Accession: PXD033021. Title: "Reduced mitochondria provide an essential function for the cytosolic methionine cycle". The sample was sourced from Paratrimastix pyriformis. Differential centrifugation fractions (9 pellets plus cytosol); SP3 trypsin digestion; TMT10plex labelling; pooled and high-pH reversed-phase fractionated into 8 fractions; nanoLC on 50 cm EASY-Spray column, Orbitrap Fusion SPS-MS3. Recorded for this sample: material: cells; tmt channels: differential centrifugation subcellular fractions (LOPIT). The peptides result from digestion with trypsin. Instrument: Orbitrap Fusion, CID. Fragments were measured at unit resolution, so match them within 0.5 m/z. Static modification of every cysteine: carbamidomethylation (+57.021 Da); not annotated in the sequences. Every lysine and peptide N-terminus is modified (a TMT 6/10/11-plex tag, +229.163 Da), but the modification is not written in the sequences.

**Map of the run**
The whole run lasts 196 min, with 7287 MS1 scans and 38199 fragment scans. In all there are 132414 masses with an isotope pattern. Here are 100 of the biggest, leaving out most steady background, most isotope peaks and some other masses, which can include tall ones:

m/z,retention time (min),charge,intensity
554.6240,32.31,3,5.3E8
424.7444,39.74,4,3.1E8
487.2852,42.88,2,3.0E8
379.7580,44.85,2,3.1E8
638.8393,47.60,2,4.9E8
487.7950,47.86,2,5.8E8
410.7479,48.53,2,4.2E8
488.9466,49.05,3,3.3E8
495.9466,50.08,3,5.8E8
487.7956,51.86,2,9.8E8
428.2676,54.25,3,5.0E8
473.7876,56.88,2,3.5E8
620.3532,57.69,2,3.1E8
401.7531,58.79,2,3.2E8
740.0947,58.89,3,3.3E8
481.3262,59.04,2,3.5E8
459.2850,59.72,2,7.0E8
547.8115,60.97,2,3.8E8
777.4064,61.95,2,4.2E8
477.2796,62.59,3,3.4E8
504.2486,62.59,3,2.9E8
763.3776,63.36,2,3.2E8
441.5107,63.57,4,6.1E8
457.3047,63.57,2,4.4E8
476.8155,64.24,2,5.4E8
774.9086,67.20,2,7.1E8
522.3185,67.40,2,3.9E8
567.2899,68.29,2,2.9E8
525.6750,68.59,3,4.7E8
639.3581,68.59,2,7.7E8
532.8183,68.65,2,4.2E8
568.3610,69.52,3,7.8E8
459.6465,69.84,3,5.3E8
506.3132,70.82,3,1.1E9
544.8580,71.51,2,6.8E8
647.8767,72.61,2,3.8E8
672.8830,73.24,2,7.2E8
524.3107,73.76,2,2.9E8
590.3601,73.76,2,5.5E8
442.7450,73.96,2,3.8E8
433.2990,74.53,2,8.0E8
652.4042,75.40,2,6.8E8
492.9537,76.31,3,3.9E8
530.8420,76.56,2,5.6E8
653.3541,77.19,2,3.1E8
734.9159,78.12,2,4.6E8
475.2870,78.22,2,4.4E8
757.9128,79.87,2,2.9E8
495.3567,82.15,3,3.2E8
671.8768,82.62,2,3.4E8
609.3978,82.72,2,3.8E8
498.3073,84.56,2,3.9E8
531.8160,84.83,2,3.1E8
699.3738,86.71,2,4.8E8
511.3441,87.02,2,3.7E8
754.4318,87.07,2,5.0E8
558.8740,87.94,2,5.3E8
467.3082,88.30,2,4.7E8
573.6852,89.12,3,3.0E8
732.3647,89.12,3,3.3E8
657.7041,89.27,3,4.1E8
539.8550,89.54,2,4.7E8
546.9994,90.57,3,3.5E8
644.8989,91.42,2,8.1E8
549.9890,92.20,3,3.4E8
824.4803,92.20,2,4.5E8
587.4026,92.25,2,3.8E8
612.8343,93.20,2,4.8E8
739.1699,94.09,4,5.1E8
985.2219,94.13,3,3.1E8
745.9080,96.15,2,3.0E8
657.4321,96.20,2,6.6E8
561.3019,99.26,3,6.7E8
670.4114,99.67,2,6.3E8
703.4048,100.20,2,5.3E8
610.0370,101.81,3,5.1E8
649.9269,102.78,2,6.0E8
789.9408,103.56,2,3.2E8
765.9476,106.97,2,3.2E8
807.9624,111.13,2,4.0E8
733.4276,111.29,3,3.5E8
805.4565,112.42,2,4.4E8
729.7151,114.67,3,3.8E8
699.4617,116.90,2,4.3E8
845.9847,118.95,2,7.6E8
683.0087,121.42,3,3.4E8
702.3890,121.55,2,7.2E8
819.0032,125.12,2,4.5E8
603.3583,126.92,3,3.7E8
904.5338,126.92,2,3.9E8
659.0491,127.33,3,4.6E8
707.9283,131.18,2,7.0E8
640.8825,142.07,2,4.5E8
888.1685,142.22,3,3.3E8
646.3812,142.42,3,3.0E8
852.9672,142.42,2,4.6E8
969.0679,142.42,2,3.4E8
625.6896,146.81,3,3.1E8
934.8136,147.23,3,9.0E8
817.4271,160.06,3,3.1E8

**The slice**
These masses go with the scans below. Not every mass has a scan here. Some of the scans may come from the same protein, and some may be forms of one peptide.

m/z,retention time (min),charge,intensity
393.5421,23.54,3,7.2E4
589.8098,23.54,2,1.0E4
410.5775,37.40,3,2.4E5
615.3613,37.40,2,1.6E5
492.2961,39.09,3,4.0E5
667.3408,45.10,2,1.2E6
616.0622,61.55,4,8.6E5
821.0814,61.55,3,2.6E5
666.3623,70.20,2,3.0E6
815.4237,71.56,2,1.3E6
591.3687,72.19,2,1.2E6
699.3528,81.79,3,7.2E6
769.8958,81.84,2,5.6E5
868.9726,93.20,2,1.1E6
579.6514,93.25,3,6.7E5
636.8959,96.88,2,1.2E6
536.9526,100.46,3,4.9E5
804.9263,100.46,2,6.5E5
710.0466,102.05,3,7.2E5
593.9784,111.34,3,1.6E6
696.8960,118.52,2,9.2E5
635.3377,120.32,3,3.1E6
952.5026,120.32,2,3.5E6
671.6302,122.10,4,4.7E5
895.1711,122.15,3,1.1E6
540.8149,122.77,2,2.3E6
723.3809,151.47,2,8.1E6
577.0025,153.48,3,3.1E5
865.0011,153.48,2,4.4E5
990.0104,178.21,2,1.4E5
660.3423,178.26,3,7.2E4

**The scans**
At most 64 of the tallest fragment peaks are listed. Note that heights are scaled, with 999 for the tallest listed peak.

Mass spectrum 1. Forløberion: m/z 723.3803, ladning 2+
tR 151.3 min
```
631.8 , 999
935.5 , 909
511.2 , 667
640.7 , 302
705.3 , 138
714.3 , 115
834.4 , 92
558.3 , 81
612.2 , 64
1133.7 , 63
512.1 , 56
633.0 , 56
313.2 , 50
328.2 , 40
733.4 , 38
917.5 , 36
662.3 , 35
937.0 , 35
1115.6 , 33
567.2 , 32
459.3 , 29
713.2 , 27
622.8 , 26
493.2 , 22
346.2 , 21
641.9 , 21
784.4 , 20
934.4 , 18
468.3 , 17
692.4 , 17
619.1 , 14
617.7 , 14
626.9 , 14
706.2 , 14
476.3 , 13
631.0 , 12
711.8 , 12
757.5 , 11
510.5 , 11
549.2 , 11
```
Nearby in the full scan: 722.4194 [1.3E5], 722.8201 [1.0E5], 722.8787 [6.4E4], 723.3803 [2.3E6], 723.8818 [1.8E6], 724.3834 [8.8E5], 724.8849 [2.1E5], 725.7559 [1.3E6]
Best match: FVGEATTPTFF (very strong, 99%)
Peaks accounted for:
313.2,y2
459.3,b2-NH3
476.3,b2
493.2,y4-H2O
511.2,y4
512.1,y4 13C
612.2,y5
662.3,b4
705.3,a5
713.2,y6
714.3,prec-H2O²⁺
733.4,b5
834.4,b6
917.5,b7-H2O
935.5,b7
1115.6,b9-H2O
1133.7,b9

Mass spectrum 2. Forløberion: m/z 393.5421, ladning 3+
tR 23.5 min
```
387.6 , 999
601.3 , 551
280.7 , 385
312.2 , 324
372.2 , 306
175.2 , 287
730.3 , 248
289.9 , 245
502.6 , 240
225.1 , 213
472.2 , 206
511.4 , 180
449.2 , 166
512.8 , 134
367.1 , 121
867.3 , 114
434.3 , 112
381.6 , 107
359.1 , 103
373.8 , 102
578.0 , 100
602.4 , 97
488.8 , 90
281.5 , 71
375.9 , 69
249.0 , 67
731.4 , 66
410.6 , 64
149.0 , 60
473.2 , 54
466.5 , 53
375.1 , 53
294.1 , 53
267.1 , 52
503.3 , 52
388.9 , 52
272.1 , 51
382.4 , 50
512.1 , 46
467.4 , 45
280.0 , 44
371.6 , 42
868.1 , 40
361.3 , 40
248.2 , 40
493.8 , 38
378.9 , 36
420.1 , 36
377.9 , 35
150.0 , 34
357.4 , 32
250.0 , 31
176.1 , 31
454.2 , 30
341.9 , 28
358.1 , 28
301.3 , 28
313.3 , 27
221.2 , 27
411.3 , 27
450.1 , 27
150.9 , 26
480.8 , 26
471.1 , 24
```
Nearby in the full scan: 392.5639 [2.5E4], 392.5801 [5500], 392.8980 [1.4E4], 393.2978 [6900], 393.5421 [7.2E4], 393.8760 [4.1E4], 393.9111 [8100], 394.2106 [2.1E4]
Best match: ELEEHHR (very strong, 99%)
Peaks accounted for:
175.2,y1
225.1,y3²⁺
280.7,y4-H2O²⁺
289.9,y4²⁺
294.1,y2-H2O
312.2,y2
359.1,b1
387.6,prec-H2O³⁺
410.6,y6²⁺
434.3,b5²⁺
449.2,y3
450.1,y3 13C
454.2,b2-H2O
472.2,b2
473.2,b2 13C
502.6,b6²⁺
578.0,y4
601.3,b3
602.4,b3 13C
730.3,b4
731.4,b4 13C
867.3,b5
868.1,b5 13C

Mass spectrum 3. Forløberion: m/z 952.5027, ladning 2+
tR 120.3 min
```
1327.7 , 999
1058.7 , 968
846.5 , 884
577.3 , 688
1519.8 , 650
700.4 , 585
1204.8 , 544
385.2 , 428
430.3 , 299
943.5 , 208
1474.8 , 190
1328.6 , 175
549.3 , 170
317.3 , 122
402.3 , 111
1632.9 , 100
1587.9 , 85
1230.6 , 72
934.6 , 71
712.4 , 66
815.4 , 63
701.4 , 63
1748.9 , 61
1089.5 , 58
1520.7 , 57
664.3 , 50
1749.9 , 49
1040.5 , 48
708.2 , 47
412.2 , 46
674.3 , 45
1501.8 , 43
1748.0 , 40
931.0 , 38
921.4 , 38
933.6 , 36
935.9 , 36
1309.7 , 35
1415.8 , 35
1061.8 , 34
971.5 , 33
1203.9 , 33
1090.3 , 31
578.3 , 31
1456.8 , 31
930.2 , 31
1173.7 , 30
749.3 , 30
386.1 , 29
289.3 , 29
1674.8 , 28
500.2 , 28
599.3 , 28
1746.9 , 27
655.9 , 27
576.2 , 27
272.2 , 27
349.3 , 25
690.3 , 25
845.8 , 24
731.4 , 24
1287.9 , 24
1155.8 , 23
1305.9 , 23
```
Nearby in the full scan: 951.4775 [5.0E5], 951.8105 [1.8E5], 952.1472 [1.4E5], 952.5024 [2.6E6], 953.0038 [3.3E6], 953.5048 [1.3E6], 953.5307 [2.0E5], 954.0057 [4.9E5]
Best match: SLFPGDSGVDTVDLPR (very strong, 99%)
Peaks accounted for:
272.2,y2
289.3,a1
317.3,b1
385.2,y3
386.1,y3 13C
402.3,a2
412.2,b2-H2O
430.3,b2
549.3,a3
577.3,b3
578.3,b3 13C
599.3,y5
664.3,y13²⁺
700.4,y6
701.4,y6 13C
731.4,b5
815.4,y7
846.5,b6
933.6,b7
943.5,prec-H2O²⁺
971.5,y9
1040.5,y10-H2O
1058.7,y10
1089.5,b9
1090.3,b9 13C
1173.7,y11
1204.8,b10
1230.6,y12
1309.7,y13-H2O
1327.7,y13
1328.6,y13 13C
1456.8,y14-H2O
1474.8,y14
1501.8,b13-H2O
1519.8,b13
1520.7,b13 13C
1587.9,y15
1632.9,b14

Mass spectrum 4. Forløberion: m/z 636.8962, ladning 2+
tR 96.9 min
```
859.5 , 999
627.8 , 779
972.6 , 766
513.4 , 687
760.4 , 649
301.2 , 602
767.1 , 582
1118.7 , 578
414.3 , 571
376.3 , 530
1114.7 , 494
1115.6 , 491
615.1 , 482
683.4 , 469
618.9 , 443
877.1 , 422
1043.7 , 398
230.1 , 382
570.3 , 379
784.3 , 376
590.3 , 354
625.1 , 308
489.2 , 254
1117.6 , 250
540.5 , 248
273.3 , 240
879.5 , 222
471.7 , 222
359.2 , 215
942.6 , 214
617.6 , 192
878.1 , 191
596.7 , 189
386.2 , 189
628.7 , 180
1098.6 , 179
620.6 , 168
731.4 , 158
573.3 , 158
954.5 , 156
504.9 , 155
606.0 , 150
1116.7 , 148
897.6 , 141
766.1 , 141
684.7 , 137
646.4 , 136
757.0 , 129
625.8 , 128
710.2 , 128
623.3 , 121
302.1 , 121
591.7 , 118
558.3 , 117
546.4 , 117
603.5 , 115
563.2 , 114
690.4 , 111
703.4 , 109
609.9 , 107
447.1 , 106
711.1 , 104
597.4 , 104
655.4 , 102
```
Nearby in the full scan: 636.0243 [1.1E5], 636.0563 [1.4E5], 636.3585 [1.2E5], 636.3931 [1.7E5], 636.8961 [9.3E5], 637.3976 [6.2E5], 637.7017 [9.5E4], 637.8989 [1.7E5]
Best match: AIVGITLGGSR (very strong, 99%)
Peaks accounted for:
273.3,a1
301.2,b1
359.2,y4-NH3
376.3,y4
386.2,a2
414.3,b2
489.2,y5
513.4,b3
570.3,b4
573.3,y6-NH3
590.3,y6
627.8,prec-H2O²⁺
683.4,b5
703.4,y7
760.4,y8
859.5,y9
897.6,b7
954.5,b8 or y10-H2O
972.6,y10
1098.6,b10

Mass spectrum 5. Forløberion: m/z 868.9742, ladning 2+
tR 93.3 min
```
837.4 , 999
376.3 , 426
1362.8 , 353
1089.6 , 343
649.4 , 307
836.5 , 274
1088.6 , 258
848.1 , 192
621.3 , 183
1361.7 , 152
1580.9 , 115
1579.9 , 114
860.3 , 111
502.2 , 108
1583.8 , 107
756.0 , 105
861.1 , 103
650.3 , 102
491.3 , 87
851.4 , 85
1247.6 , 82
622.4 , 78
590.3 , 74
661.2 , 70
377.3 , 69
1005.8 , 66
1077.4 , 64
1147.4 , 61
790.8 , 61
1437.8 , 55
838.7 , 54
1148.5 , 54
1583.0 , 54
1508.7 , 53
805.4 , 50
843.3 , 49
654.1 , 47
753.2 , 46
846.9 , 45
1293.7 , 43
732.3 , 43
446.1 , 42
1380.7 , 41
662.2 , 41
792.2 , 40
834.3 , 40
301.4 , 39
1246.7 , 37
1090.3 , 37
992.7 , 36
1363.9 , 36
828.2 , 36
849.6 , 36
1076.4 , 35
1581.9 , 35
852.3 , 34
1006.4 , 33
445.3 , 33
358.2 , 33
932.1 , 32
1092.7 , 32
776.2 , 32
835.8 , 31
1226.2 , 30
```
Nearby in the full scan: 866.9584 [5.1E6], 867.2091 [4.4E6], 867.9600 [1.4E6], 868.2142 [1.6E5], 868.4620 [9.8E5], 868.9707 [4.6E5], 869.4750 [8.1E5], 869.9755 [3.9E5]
Best match: AGSGFPMQAAVDK (very strong, 99%)
Peaks accounted for:
376.3,y1
377.3,y1 13C
445.3,b3
491.3,y2
502.2,b4
590.3,y3
621.3,a5
649.4,b5
650.3,b5 13C
661.2,y4
732.3,y5
1076.4,b9
1088.6,y8
1147.4,b10
1148.5,b10 13C
1246.7,b11
1361.7,b12
1362.8,y11-NH3
1363.9,y11-NH3 13C

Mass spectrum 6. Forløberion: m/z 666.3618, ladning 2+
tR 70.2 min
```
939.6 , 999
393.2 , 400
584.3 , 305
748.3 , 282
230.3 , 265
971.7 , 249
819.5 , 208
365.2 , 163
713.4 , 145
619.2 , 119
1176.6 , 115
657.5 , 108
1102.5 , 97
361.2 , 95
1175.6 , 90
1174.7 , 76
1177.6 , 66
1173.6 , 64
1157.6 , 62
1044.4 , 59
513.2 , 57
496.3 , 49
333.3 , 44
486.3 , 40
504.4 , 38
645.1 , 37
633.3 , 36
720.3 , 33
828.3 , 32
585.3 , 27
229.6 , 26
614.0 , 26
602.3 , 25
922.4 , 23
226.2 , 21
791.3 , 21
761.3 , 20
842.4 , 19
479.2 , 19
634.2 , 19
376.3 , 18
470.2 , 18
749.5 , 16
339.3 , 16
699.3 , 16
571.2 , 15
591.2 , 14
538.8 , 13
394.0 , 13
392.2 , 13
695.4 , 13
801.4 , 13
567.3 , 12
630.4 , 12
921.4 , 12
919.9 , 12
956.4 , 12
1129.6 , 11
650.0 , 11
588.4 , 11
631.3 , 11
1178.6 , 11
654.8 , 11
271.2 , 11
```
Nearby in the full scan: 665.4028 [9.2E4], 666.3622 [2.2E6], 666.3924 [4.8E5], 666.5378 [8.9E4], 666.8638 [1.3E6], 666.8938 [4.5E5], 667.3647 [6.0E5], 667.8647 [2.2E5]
Best match: YPEEAPQLR (very strong, 99%)
Peaks accounted for:
365.2,a1
393.2,b1
496.3,y4-NH3
513.2,y4
584.3,y5
585.3,y5 13C
602.3,b3-NH3
619.2,b3
657.5,prec-H2O²⁺
713.4,y6
748.3,b4
749.5,b4 13C
819.5,b5
922.4,y8-NH3
939.6,y8
1044.4,b7
1157.6,b8

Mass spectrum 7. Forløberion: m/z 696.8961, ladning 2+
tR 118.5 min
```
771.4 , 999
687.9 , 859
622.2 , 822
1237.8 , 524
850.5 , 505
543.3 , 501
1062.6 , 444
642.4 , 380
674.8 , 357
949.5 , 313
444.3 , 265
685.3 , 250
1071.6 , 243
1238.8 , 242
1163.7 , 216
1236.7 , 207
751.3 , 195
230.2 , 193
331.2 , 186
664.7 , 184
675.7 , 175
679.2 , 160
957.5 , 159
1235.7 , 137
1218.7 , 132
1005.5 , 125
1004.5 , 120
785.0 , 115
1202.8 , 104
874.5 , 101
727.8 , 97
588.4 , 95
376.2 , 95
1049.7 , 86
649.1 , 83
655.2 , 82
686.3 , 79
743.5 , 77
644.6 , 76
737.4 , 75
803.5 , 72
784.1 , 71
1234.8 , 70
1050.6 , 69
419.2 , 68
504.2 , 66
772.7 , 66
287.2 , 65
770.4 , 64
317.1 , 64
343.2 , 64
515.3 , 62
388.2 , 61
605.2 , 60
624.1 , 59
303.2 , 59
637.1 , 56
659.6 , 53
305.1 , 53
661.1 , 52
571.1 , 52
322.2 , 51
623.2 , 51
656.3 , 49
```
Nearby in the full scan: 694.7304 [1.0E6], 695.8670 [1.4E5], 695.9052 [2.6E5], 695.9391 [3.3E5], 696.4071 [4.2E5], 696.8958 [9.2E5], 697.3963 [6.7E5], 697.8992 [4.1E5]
Best match: TLVVEWNFR (very strong, 99%)
Peaks accounted for:
303.2,a1
305.1,y2-NH3
322.2,y2
331.2,b1
376.2,y5²⁺
419.2,y3-NH3
444.3,b2
515.3,a3
543.3,b3
605.2,y4-NH3
622.2,y4
623.2,y4 13C
642.4,b4
687.9,prec-H2O²⁺
743.5,a5
751.3,y5
771.4,b5
850.5,y6
949.5,y7
957.5,b6
1062.6,y8
1071.6,b7
1218.7,b8

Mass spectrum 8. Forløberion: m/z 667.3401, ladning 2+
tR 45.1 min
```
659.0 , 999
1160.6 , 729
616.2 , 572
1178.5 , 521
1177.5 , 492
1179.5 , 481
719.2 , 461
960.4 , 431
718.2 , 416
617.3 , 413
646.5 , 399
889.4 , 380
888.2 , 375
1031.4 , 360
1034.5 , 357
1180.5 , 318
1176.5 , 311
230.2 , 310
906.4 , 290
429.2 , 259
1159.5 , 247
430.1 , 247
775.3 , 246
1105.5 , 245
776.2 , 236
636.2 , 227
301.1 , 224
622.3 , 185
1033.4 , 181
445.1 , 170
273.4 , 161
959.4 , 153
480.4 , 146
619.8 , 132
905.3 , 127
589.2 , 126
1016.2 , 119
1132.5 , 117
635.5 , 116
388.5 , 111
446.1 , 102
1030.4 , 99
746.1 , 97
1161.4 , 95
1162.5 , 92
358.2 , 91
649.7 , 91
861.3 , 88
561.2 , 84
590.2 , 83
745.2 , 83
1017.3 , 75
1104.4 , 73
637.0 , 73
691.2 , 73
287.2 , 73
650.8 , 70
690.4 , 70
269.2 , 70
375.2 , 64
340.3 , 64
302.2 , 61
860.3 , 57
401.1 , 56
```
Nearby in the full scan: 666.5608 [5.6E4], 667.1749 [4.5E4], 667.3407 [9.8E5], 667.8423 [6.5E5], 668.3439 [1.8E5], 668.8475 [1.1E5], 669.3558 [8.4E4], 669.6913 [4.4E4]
Best match: AQCEGLAAER (very strong, 99%)
Peaks accounted for:
287.2,y2-NH3
301.1,b1
375.2,y3
401.1,a2
429.2,b2
446.1,y4
561.2,a3
589.2,b3
616.2,y6
690.4,a4
718.2,b4
745.2,y7
775.3,b5
888.2,b6
905.3,y8
959.4,b7
1030.4,b8
1033.4,y9
1159.5,b9

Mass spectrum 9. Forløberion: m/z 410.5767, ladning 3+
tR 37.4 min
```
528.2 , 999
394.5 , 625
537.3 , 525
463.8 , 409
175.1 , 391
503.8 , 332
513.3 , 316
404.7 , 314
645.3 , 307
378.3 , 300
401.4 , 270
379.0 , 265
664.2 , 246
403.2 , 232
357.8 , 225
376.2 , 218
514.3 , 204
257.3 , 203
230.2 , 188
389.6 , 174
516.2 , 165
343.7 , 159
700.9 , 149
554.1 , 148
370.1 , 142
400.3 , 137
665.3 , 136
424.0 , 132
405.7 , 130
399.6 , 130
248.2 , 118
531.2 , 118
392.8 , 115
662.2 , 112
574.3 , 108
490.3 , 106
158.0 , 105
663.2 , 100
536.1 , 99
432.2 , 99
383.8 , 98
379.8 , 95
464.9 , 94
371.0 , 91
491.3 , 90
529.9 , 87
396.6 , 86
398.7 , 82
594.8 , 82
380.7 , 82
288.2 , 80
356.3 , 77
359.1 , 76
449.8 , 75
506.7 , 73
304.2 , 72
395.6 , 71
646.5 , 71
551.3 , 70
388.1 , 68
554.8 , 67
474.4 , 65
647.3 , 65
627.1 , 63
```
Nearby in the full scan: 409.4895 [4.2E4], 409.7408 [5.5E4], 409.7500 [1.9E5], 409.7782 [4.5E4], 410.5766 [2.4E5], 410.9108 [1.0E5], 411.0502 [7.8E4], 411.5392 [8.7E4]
Best match: RAQELVER (very strong, 98%)
Peaks accounted for:
175.1,y1
304.2,y2
357.8,b4²⁺
403.2,y3
404.7,prec-H2O³⁺
463.8,b6²⁺
516.2,y4
528.2,b7²⁺
645.3,y5

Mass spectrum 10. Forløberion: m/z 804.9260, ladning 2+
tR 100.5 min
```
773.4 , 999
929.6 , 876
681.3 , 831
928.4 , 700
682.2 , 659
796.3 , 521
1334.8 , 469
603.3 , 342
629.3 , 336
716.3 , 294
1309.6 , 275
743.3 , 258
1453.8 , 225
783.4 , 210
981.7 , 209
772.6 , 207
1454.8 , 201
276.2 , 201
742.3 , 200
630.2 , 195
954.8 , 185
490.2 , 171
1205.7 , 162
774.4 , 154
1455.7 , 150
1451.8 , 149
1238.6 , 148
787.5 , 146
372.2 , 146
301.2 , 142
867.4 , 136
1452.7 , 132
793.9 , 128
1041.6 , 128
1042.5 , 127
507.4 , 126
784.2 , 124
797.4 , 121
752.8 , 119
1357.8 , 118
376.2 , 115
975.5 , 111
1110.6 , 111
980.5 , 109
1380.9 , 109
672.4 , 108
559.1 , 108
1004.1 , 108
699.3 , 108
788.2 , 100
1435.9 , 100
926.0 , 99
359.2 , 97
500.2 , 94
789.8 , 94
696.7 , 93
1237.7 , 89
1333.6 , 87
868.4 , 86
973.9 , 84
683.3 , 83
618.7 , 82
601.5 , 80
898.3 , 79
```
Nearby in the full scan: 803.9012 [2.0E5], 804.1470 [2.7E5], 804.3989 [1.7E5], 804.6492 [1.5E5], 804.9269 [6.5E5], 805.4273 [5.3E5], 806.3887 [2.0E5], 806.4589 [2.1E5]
Best match: AAQELADLYETR (very strong, 99%)
Peaks accounted for:
276.2,y2
301.2,b1
372.2,b2
500.2,b3
601.5,a4
629.3,b4
681.3,y5
742.3,b5
796.3,y6
797.4,y6 13C
867.4,y7
868.4,y7 13C
928.4,b7
980.5,y8
1041.6,b8
1333.6,b10

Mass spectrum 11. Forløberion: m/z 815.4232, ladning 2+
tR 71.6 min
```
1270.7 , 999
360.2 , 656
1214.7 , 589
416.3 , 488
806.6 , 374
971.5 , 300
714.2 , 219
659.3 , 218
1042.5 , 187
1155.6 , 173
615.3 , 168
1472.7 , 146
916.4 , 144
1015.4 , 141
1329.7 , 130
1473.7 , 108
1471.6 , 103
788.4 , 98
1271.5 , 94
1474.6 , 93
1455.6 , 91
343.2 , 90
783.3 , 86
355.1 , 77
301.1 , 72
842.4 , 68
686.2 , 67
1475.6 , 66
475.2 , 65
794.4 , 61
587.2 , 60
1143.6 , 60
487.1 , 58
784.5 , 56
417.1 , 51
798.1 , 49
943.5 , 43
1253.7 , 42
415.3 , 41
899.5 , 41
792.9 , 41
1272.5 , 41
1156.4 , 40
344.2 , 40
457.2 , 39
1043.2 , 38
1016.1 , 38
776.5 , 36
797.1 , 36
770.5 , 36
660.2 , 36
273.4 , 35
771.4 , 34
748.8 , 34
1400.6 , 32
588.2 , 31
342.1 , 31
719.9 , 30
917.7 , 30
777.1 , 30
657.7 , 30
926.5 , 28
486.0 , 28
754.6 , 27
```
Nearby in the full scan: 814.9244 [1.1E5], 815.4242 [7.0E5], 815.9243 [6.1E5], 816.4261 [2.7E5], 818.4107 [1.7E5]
Best match: ADAQVQEAIDQGR (very strong, 99%)
Peaks accounted for:
273.4,a1
301.1,b1
342.1,y3-H2O
343.2,y3-NH3
360.2,y3
416.3,b2
417.1,b2 13C
457.2,y4-H2O
475.2,y4
487.1,b3
587.2,a4
615.3,b4
659.3,y6
660.2,y6 13C
714.2,b5
788.4,y7
806.6,prec-H2O²⁺
842.4,b6
899.5,y8-NH3
916.4,y8
943.5,a7
971.5,b7
1015.4,y9
1042.5,b8
1143.6,y10
1155.6,b9
1156.4,b9 13C
1214.7,y11
1253.7,b10-NH3
1270.7,b10
1271.5,b10 13C
1329.7,y12
1455.6,b12

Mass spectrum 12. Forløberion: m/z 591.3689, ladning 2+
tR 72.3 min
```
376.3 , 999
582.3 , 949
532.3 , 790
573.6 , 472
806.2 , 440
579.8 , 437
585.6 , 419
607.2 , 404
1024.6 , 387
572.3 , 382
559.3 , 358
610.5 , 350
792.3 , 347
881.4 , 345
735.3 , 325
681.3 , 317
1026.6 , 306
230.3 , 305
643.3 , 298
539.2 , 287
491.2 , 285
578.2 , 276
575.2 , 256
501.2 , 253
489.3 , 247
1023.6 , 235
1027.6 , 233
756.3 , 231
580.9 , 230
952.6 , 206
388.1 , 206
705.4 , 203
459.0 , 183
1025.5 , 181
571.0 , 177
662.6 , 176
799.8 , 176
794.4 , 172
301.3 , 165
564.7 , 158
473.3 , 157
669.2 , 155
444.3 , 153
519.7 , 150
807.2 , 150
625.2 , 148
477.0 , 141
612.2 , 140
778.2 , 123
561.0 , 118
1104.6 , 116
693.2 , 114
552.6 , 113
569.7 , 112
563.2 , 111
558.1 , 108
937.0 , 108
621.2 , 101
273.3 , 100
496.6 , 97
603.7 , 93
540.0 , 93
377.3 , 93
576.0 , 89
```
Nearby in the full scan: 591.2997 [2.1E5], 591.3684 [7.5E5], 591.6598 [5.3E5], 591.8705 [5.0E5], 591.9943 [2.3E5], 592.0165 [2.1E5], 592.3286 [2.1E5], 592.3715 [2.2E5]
Best match: ASLAAYK (very strong, 99%)
Peaks accounted for:
273.3,a1
301.3,b1
376.3,y1
377.3,y1 13C
388.1,b2
473.3,a3
501.2,b3
539.2,y2
540.0,y2 13C
572.3,b4
582.3,prec-H2O²⁺
610.5,y3
643.3,b5
681.3,y4
794.4,y5
806.2,b6
807.2,b6 13C
881.4,y6

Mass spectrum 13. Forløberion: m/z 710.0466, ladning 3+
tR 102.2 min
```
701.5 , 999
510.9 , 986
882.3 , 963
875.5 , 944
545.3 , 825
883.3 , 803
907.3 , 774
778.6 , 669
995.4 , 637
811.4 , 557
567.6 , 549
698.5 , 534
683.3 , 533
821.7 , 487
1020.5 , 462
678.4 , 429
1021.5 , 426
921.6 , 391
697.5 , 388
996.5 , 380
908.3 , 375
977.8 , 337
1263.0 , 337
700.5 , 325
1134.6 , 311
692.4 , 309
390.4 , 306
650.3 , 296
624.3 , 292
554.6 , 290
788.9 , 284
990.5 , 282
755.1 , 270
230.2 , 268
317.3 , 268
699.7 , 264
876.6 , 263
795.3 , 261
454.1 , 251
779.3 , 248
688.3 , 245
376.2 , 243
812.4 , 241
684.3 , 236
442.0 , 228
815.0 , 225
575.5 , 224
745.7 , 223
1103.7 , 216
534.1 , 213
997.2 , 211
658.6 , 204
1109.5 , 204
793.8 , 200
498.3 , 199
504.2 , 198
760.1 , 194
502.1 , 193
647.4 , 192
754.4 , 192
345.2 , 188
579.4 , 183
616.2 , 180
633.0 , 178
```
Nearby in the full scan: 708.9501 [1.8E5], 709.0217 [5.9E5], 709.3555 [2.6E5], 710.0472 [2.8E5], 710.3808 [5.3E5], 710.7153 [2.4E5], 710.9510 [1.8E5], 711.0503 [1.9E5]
Best match: EQYEQLLLAQEEHLR (very strong, 99%)
Peaks accounted for:
442.0,y7²⁺
498.3,y8²⁺
567.6,b7²⁺
624.3,b8²⁺
650.3,b3
683.3,y5
684.3,y5 13C
779.3,b4
811.4,y6
812.4,y6 13C
821.7,y13²⁺
882.3,y7
907.3,b5
908.3,b5 13C
977.8,b14²⁺
995.4,y8
996.5,y8 13C
1020.5,b6

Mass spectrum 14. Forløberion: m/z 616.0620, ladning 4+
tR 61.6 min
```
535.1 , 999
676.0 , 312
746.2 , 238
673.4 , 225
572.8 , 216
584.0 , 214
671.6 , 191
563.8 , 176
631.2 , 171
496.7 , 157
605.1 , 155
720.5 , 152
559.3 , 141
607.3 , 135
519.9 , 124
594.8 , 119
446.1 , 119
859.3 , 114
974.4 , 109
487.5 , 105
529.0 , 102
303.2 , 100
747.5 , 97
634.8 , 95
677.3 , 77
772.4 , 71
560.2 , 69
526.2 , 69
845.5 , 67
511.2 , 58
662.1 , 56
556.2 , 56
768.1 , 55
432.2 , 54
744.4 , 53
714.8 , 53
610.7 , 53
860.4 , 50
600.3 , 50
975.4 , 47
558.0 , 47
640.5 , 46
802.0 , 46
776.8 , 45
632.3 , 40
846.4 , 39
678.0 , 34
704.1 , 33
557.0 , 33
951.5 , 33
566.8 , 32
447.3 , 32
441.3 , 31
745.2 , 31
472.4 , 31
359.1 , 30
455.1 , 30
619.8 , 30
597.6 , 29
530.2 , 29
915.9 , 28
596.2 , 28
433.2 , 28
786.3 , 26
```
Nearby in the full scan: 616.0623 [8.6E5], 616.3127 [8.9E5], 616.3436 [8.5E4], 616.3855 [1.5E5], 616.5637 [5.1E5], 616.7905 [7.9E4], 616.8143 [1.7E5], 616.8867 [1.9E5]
Best match: EIQATHEQALHDLDAQEQR (very strong, 99%)
Peaks accounted for:
303.2,y2
359.1,b1
432.2,y3
496.7,b11³⁺
519.9,b7²⁺
535.1,b12³⁺
556.2,y9²⁺
572.8,b13³⁺
584.0,b8²⁺
600.3,b3
631.2,y5
632.3,y5 13C
634.8,b15³⁺
676.0,b10²⁺
720.5,b17³⁺
746.2,y6
772.4,b5
776.8,y13²⁺
845.5,y14²⁺
859.3,y7
860.4,y7 13C
915.9,b14²⁺
951.5,b15²⁺
974.4,y8
975.4,y8 13C

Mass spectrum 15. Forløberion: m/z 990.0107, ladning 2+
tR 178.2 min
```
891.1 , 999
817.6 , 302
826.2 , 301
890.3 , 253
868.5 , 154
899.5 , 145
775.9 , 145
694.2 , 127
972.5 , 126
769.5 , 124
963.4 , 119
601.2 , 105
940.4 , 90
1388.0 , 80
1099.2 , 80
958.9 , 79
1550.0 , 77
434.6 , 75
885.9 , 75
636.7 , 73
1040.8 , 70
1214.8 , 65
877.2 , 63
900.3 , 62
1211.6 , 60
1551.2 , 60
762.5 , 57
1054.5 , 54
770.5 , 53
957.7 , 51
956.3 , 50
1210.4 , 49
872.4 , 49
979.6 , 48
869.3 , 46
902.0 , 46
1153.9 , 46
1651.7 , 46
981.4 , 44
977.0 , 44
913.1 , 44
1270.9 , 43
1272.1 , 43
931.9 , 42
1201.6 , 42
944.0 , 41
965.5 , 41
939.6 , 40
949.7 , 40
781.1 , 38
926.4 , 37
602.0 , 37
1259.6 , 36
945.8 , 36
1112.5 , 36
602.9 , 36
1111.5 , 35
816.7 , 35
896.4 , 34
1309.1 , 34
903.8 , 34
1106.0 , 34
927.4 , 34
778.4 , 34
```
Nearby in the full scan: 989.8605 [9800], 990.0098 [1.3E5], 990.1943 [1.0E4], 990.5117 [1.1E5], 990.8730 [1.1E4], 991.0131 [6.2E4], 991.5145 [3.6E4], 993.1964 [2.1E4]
Best match: VAAANIVANFADYTFY (strong, 90%)
Peaks accounted for:
769.5,b6
770.5,b6 13C
868.5,b7
869.3,b7 13C
926.4,y7
939.6,b8
1111.5,y9
1550.0,b13
1551.2,b13 13C

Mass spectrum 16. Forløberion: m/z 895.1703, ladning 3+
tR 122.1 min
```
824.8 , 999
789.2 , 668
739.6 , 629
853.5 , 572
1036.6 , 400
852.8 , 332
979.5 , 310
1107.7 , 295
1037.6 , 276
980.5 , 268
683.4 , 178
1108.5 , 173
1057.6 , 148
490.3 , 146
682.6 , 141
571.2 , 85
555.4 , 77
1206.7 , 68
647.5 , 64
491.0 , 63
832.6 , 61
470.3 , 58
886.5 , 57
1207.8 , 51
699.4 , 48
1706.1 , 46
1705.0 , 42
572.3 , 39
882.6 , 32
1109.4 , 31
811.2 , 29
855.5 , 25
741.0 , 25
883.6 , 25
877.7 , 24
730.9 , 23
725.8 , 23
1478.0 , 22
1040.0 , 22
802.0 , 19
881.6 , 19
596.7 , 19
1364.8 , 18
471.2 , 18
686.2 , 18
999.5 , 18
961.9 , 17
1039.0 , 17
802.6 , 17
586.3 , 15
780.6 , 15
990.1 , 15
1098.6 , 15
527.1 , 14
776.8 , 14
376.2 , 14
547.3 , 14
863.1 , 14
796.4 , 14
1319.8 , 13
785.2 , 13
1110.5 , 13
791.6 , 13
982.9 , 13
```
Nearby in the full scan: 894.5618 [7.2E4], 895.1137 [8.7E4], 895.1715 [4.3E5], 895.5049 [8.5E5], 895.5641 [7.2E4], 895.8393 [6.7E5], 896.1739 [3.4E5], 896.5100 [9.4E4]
Best match: SVRPVPEDLAALVAGPPVDTPPTR (very strong, 99%)
Peaks accounted for:
470.3,y4
471.2,y4 13C
490.3,y9²⁺
571.2,y5
647.5,b10²⁺
683.4,b11²⁺
739.6,b12²⁺
789.2,b13²⁺
824.8,b14²⁺
852.8,b15²⁺
882.6,y8
979.5,y9
1036.6,y10
1037.6,y10 13C
1057.6,b19²⁺
1107.7,y11 or b20²⁺
1206.7,y12
1207.8,y12 13C
1319.8,y13
1478.0,b12
1705.0,b15
1706.1,b15 13C

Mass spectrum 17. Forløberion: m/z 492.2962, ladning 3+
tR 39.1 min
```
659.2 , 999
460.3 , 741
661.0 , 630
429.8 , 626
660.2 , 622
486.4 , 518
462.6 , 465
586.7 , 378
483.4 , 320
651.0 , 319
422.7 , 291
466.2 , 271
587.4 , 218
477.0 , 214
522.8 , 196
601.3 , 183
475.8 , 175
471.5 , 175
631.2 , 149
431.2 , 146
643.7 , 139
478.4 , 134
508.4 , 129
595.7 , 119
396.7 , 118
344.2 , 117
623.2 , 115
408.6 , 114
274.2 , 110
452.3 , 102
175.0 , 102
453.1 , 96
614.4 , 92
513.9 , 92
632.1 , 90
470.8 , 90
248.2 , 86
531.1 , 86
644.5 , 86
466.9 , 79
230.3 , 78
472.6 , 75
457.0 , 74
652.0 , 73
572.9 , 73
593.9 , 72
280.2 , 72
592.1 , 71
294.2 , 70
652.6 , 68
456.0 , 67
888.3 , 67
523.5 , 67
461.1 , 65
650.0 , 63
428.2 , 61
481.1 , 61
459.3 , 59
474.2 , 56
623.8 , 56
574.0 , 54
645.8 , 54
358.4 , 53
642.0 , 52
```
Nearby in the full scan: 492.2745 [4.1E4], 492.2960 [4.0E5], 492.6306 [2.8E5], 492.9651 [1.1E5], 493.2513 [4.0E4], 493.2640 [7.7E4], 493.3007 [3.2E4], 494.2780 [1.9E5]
Best match: KGAESLQQR (strong, 90%)
Peaks accounted for:
175.0,y1
294.2,b1²⁺
358.4,b3²⁺
422.7,b4²⁺
431.2,y3
466.2,b5²⁺
486.4,prec-H2O³⁺
513.9,b6-H2O²⁺
522.8,b6²⁺
586.7,b7²⁺
587.4,b1
631.2,y5
644.5,b2
651.0,b8²⁺
888.3,y8

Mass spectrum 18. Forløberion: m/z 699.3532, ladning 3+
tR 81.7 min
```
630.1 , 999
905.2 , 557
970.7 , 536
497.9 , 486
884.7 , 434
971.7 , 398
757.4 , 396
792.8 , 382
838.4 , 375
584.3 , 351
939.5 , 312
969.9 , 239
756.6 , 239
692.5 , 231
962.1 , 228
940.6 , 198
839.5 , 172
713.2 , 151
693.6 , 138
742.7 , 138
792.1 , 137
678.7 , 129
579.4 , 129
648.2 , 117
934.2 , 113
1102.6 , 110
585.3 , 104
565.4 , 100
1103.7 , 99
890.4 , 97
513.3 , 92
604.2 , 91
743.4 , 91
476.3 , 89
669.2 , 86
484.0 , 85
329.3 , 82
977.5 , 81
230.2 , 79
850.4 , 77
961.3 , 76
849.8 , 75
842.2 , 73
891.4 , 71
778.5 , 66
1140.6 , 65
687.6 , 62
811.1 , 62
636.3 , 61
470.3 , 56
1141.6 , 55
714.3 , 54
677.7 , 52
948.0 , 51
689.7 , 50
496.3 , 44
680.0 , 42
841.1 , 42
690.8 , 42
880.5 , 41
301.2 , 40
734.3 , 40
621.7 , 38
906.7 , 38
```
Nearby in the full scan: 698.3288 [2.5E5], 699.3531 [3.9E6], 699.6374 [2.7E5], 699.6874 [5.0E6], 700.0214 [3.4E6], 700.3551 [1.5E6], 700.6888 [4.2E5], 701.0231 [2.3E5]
Relative to scan 6, the neutral mass is about 764.33 Da heavier. Recurring here: scan 6's y4, y5, y6 and y8.
Best match: VFCSDRYPEEAPQLR (very strong, 99%)
Peaks accounted for:
301.2,a1
329.3,b1
470.3,y8²⁺
476.3,b2
496.3,y4-NH3
497.9,b6²⁺
513.3,y4
579.4,b7²⁺
584.3,y5
585.3,y5 13C
630.1,y10²⁺
636.3,b3
687.6,y11²⁺
692.5,b9²⁺
713.2,y6
714.3,y6 13C
756.6,b10²⁺
792.8,b11²⁺
811.1,y13²⁺
838.4,b5
839.5,b5 13C
841.1,b12²⁺
842.2,y7
884.7,y14²⁺
905.2,b13²⁺
939.5,y8
940.6,y8 13C
977.5,b6-NH3
1102.6,y9
1140.6,b7-NH3
1141.6,b7-NH3 13C

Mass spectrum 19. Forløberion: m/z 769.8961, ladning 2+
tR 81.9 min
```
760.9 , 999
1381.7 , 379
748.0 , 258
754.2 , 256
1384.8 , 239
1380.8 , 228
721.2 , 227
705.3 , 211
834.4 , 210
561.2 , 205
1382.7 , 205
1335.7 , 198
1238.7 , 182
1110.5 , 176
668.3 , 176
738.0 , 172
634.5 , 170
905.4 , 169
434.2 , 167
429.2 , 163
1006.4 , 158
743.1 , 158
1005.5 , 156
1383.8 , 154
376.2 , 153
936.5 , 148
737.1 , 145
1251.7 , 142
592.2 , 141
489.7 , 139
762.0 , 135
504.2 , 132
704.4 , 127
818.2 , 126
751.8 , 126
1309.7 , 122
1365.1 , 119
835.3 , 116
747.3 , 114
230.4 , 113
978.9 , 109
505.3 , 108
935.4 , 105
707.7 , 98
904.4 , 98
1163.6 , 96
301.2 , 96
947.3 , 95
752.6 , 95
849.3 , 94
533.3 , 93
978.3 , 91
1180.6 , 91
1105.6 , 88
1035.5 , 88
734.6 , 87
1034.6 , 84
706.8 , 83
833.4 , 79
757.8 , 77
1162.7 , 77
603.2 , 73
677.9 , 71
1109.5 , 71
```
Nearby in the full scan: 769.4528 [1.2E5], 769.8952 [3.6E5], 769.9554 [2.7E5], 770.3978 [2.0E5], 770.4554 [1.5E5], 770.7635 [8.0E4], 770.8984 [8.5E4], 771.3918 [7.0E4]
Best match: AQYEQEMAALR (very strong, 99%)
Peaks accounted for:
301.2,b1
429.2,b2
561.2,y5
592.2,b3
704.4,b4-NH3
721.2,b4
760.9,prec-H2O²⁺
818.2,y7
849.3,b5
947.3,y8
978.3,b6
1109.5,b7
1110.5,y9
1162.7,b8-H2O
1180.6,b8
1238.7,y10
1251.7,b9

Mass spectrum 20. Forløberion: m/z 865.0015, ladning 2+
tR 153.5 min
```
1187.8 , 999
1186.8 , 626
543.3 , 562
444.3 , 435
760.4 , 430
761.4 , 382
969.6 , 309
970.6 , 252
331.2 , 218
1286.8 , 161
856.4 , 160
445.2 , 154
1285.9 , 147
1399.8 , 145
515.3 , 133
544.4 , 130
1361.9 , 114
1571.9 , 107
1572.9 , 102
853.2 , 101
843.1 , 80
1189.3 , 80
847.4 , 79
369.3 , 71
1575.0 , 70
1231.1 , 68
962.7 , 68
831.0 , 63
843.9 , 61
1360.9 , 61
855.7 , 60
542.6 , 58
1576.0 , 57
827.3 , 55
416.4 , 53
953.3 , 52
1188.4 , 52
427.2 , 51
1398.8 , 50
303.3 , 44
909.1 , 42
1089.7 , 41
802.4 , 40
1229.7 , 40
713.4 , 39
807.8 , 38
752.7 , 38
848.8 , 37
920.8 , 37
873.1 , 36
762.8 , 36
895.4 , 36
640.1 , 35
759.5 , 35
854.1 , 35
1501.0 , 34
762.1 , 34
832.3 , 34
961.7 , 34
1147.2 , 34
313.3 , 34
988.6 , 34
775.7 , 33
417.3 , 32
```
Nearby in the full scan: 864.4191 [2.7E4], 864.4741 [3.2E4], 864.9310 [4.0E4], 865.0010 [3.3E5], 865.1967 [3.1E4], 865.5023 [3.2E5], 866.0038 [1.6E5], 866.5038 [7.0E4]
Best match: TLVPTLDLFMPPR (very strong, 99%)
Peaks accounted for:
303.3,a1
331.2,b1
369.3,y3
416.4,a2
444.3,b2
445.2,b2 13C
515.3,a3
543.3,b3
544.4,b3 13C
760.4,y6
969.6,b7
988.6,y8
1089.7,y9
1186.8,y10
1229.7,b9
1285.9,y11
1360.9,b10
1398.8,y12

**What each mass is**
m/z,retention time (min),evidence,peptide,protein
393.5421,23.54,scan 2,ELEEHHR,Uncharacterized protein (A0ABQ8UZ27)
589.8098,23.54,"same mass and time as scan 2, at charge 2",ELEEHHR,Uncharacterized protein (A0ABQ8UZ27)
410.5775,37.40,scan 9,RAQELVER,Uncharacterized protein (A0ABQ8UZ27)
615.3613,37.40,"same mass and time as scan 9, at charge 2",RAQELVER,Uncharacterized protein (A0ABQ8UZ27)
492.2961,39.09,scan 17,KGAESLQQR,Uncharacterized protein (A0ABQ8UZ27)
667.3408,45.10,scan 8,AQCEGLAAER,Uncharacterized protein (A0ABQ8UZ27)
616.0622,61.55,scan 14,EIQATHEQALHDLDAQEQR,Uncharacterized protein (A0ABQ8UZ27)
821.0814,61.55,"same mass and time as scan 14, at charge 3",EIQATHEQALHDLDAQEQR,Uncharacterized protein (A0ABQ8UZ27)
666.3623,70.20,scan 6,YPEEAPQLR,Ubiquitin-conjugating enzyme (A0ABQ8UAI9)
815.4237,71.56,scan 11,ADAQVQEAIDQGR,Uncharacterized protein (A0ABQ8UZ27)
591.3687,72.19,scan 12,ASLAAYK,Uncharacterized protein (A0ABQ8UZ27)
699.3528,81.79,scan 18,VFCSDRYPEEAPQLR,Ubiquitin-conjugating enzyme (A0ABQ8UAI9)
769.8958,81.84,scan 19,AQYEQEMAALR,Uncharacterized protein (A0ABQ8UZ27)
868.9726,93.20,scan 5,AGSGFPMQAAVDK,Uncharacterized protein (A0ABQ8UPI6)
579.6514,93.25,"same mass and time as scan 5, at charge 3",AGSGFPMQAAVDK,Uncharacterized protein (A0ABQ8UPI6)
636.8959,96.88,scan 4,AIVGITLGGSR,Uncharacterized protein (A0ABQ8UPI6)
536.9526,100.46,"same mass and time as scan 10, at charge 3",AAQELADLYETR,Uncharacterized protein (A0ABQ8UZ27)
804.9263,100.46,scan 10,AAQELADLYETR,Uncharacterized protein (A0ABQ8UZ27)
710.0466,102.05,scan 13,EQYEQLLLAQEEHLR,Uncharacterized protein (A0ABQ8UZ27)
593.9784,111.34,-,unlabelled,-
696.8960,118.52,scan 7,TLVVEWNFR,RRM domain-containing protein (A0ABQ8UU42)
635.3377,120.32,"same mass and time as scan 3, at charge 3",SLFPGDSGVDTVDLPR,RRM domain-containing protein (A0ABQ8UU42)
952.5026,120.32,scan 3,SLFPGDSGVDTVDLPR,RRM domain-containing protein (A0ABQ8UU42)
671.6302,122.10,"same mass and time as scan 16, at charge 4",SVRPVPEDLAALVAGPPVDTPPTR,Uncharacterized protein (A0ABQ8UPI6)
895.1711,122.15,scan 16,SVRPVPEDLAALVAGPPVDTPPTR,Uncharacterized protein (A0ABQ8UPI6)
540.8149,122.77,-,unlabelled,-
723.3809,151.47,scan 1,FVGEATTPTFF,Cytoplasmic protein (A0ABQ8UXS9)
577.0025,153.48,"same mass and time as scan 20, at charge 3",TLVPTLDLFMPPR,Uncharacterized protein (A0ABQ8UPI6)
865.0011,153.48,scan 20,TLVPTLDLFMPPR,Uncharacterized protein (A0ABQ8UPI6)
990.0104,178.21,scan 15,VAAANIVANFADYTFY,Cytoplasmic protein (A0ABQ8UXS9)
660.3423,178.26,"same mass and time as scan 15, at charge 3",VAAANIVANFADYTFY,Cytoplasmic protein (A0ABQ8UXS9)

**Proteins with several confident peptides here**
- Scans 1 and 15: 2 peptides of Cytoplasmic protein (PAPYR_130, A0ABQ8UXS9). These scans cover residues 112-127 and 143-153 of its 164 residues.
- Scans 2, 8, 9, 10, 11, 12, 13, 14, 17 and 19: 10 peptides of Uncharacterized protein (PAPYR_629, A0ABQ8UZ27). These scans cover residues 349-359, 1533-1551, 1638-1647, 1833-1841, 2021-2032, 2271-2278, 2402-2423, 2575-2581 and 2901-2913 of its 3689 residues.
- Scans 3 and 7: 2 peptides of RRM domain-containing protein (PAPYR_634, A0ABQ8UU42). These scans cover residues 318-333 and 370-378 of its 666 residues.
- Scans 4, 5, 16 and 20: 4 peptides of Uncharacterized protein (PAPYR_4777, A0ABQ8UPI6). These scans cover residues 565-577, 629-641, 824-847 and 881-891 of its 916 residues.
- Scans 6 and 18: 2 peptides of Ubiquitin-conjugating enzyme (PAPYR_10118, A0ABQ8UAI9). These scans cover residues 63-77 of its 136 residues.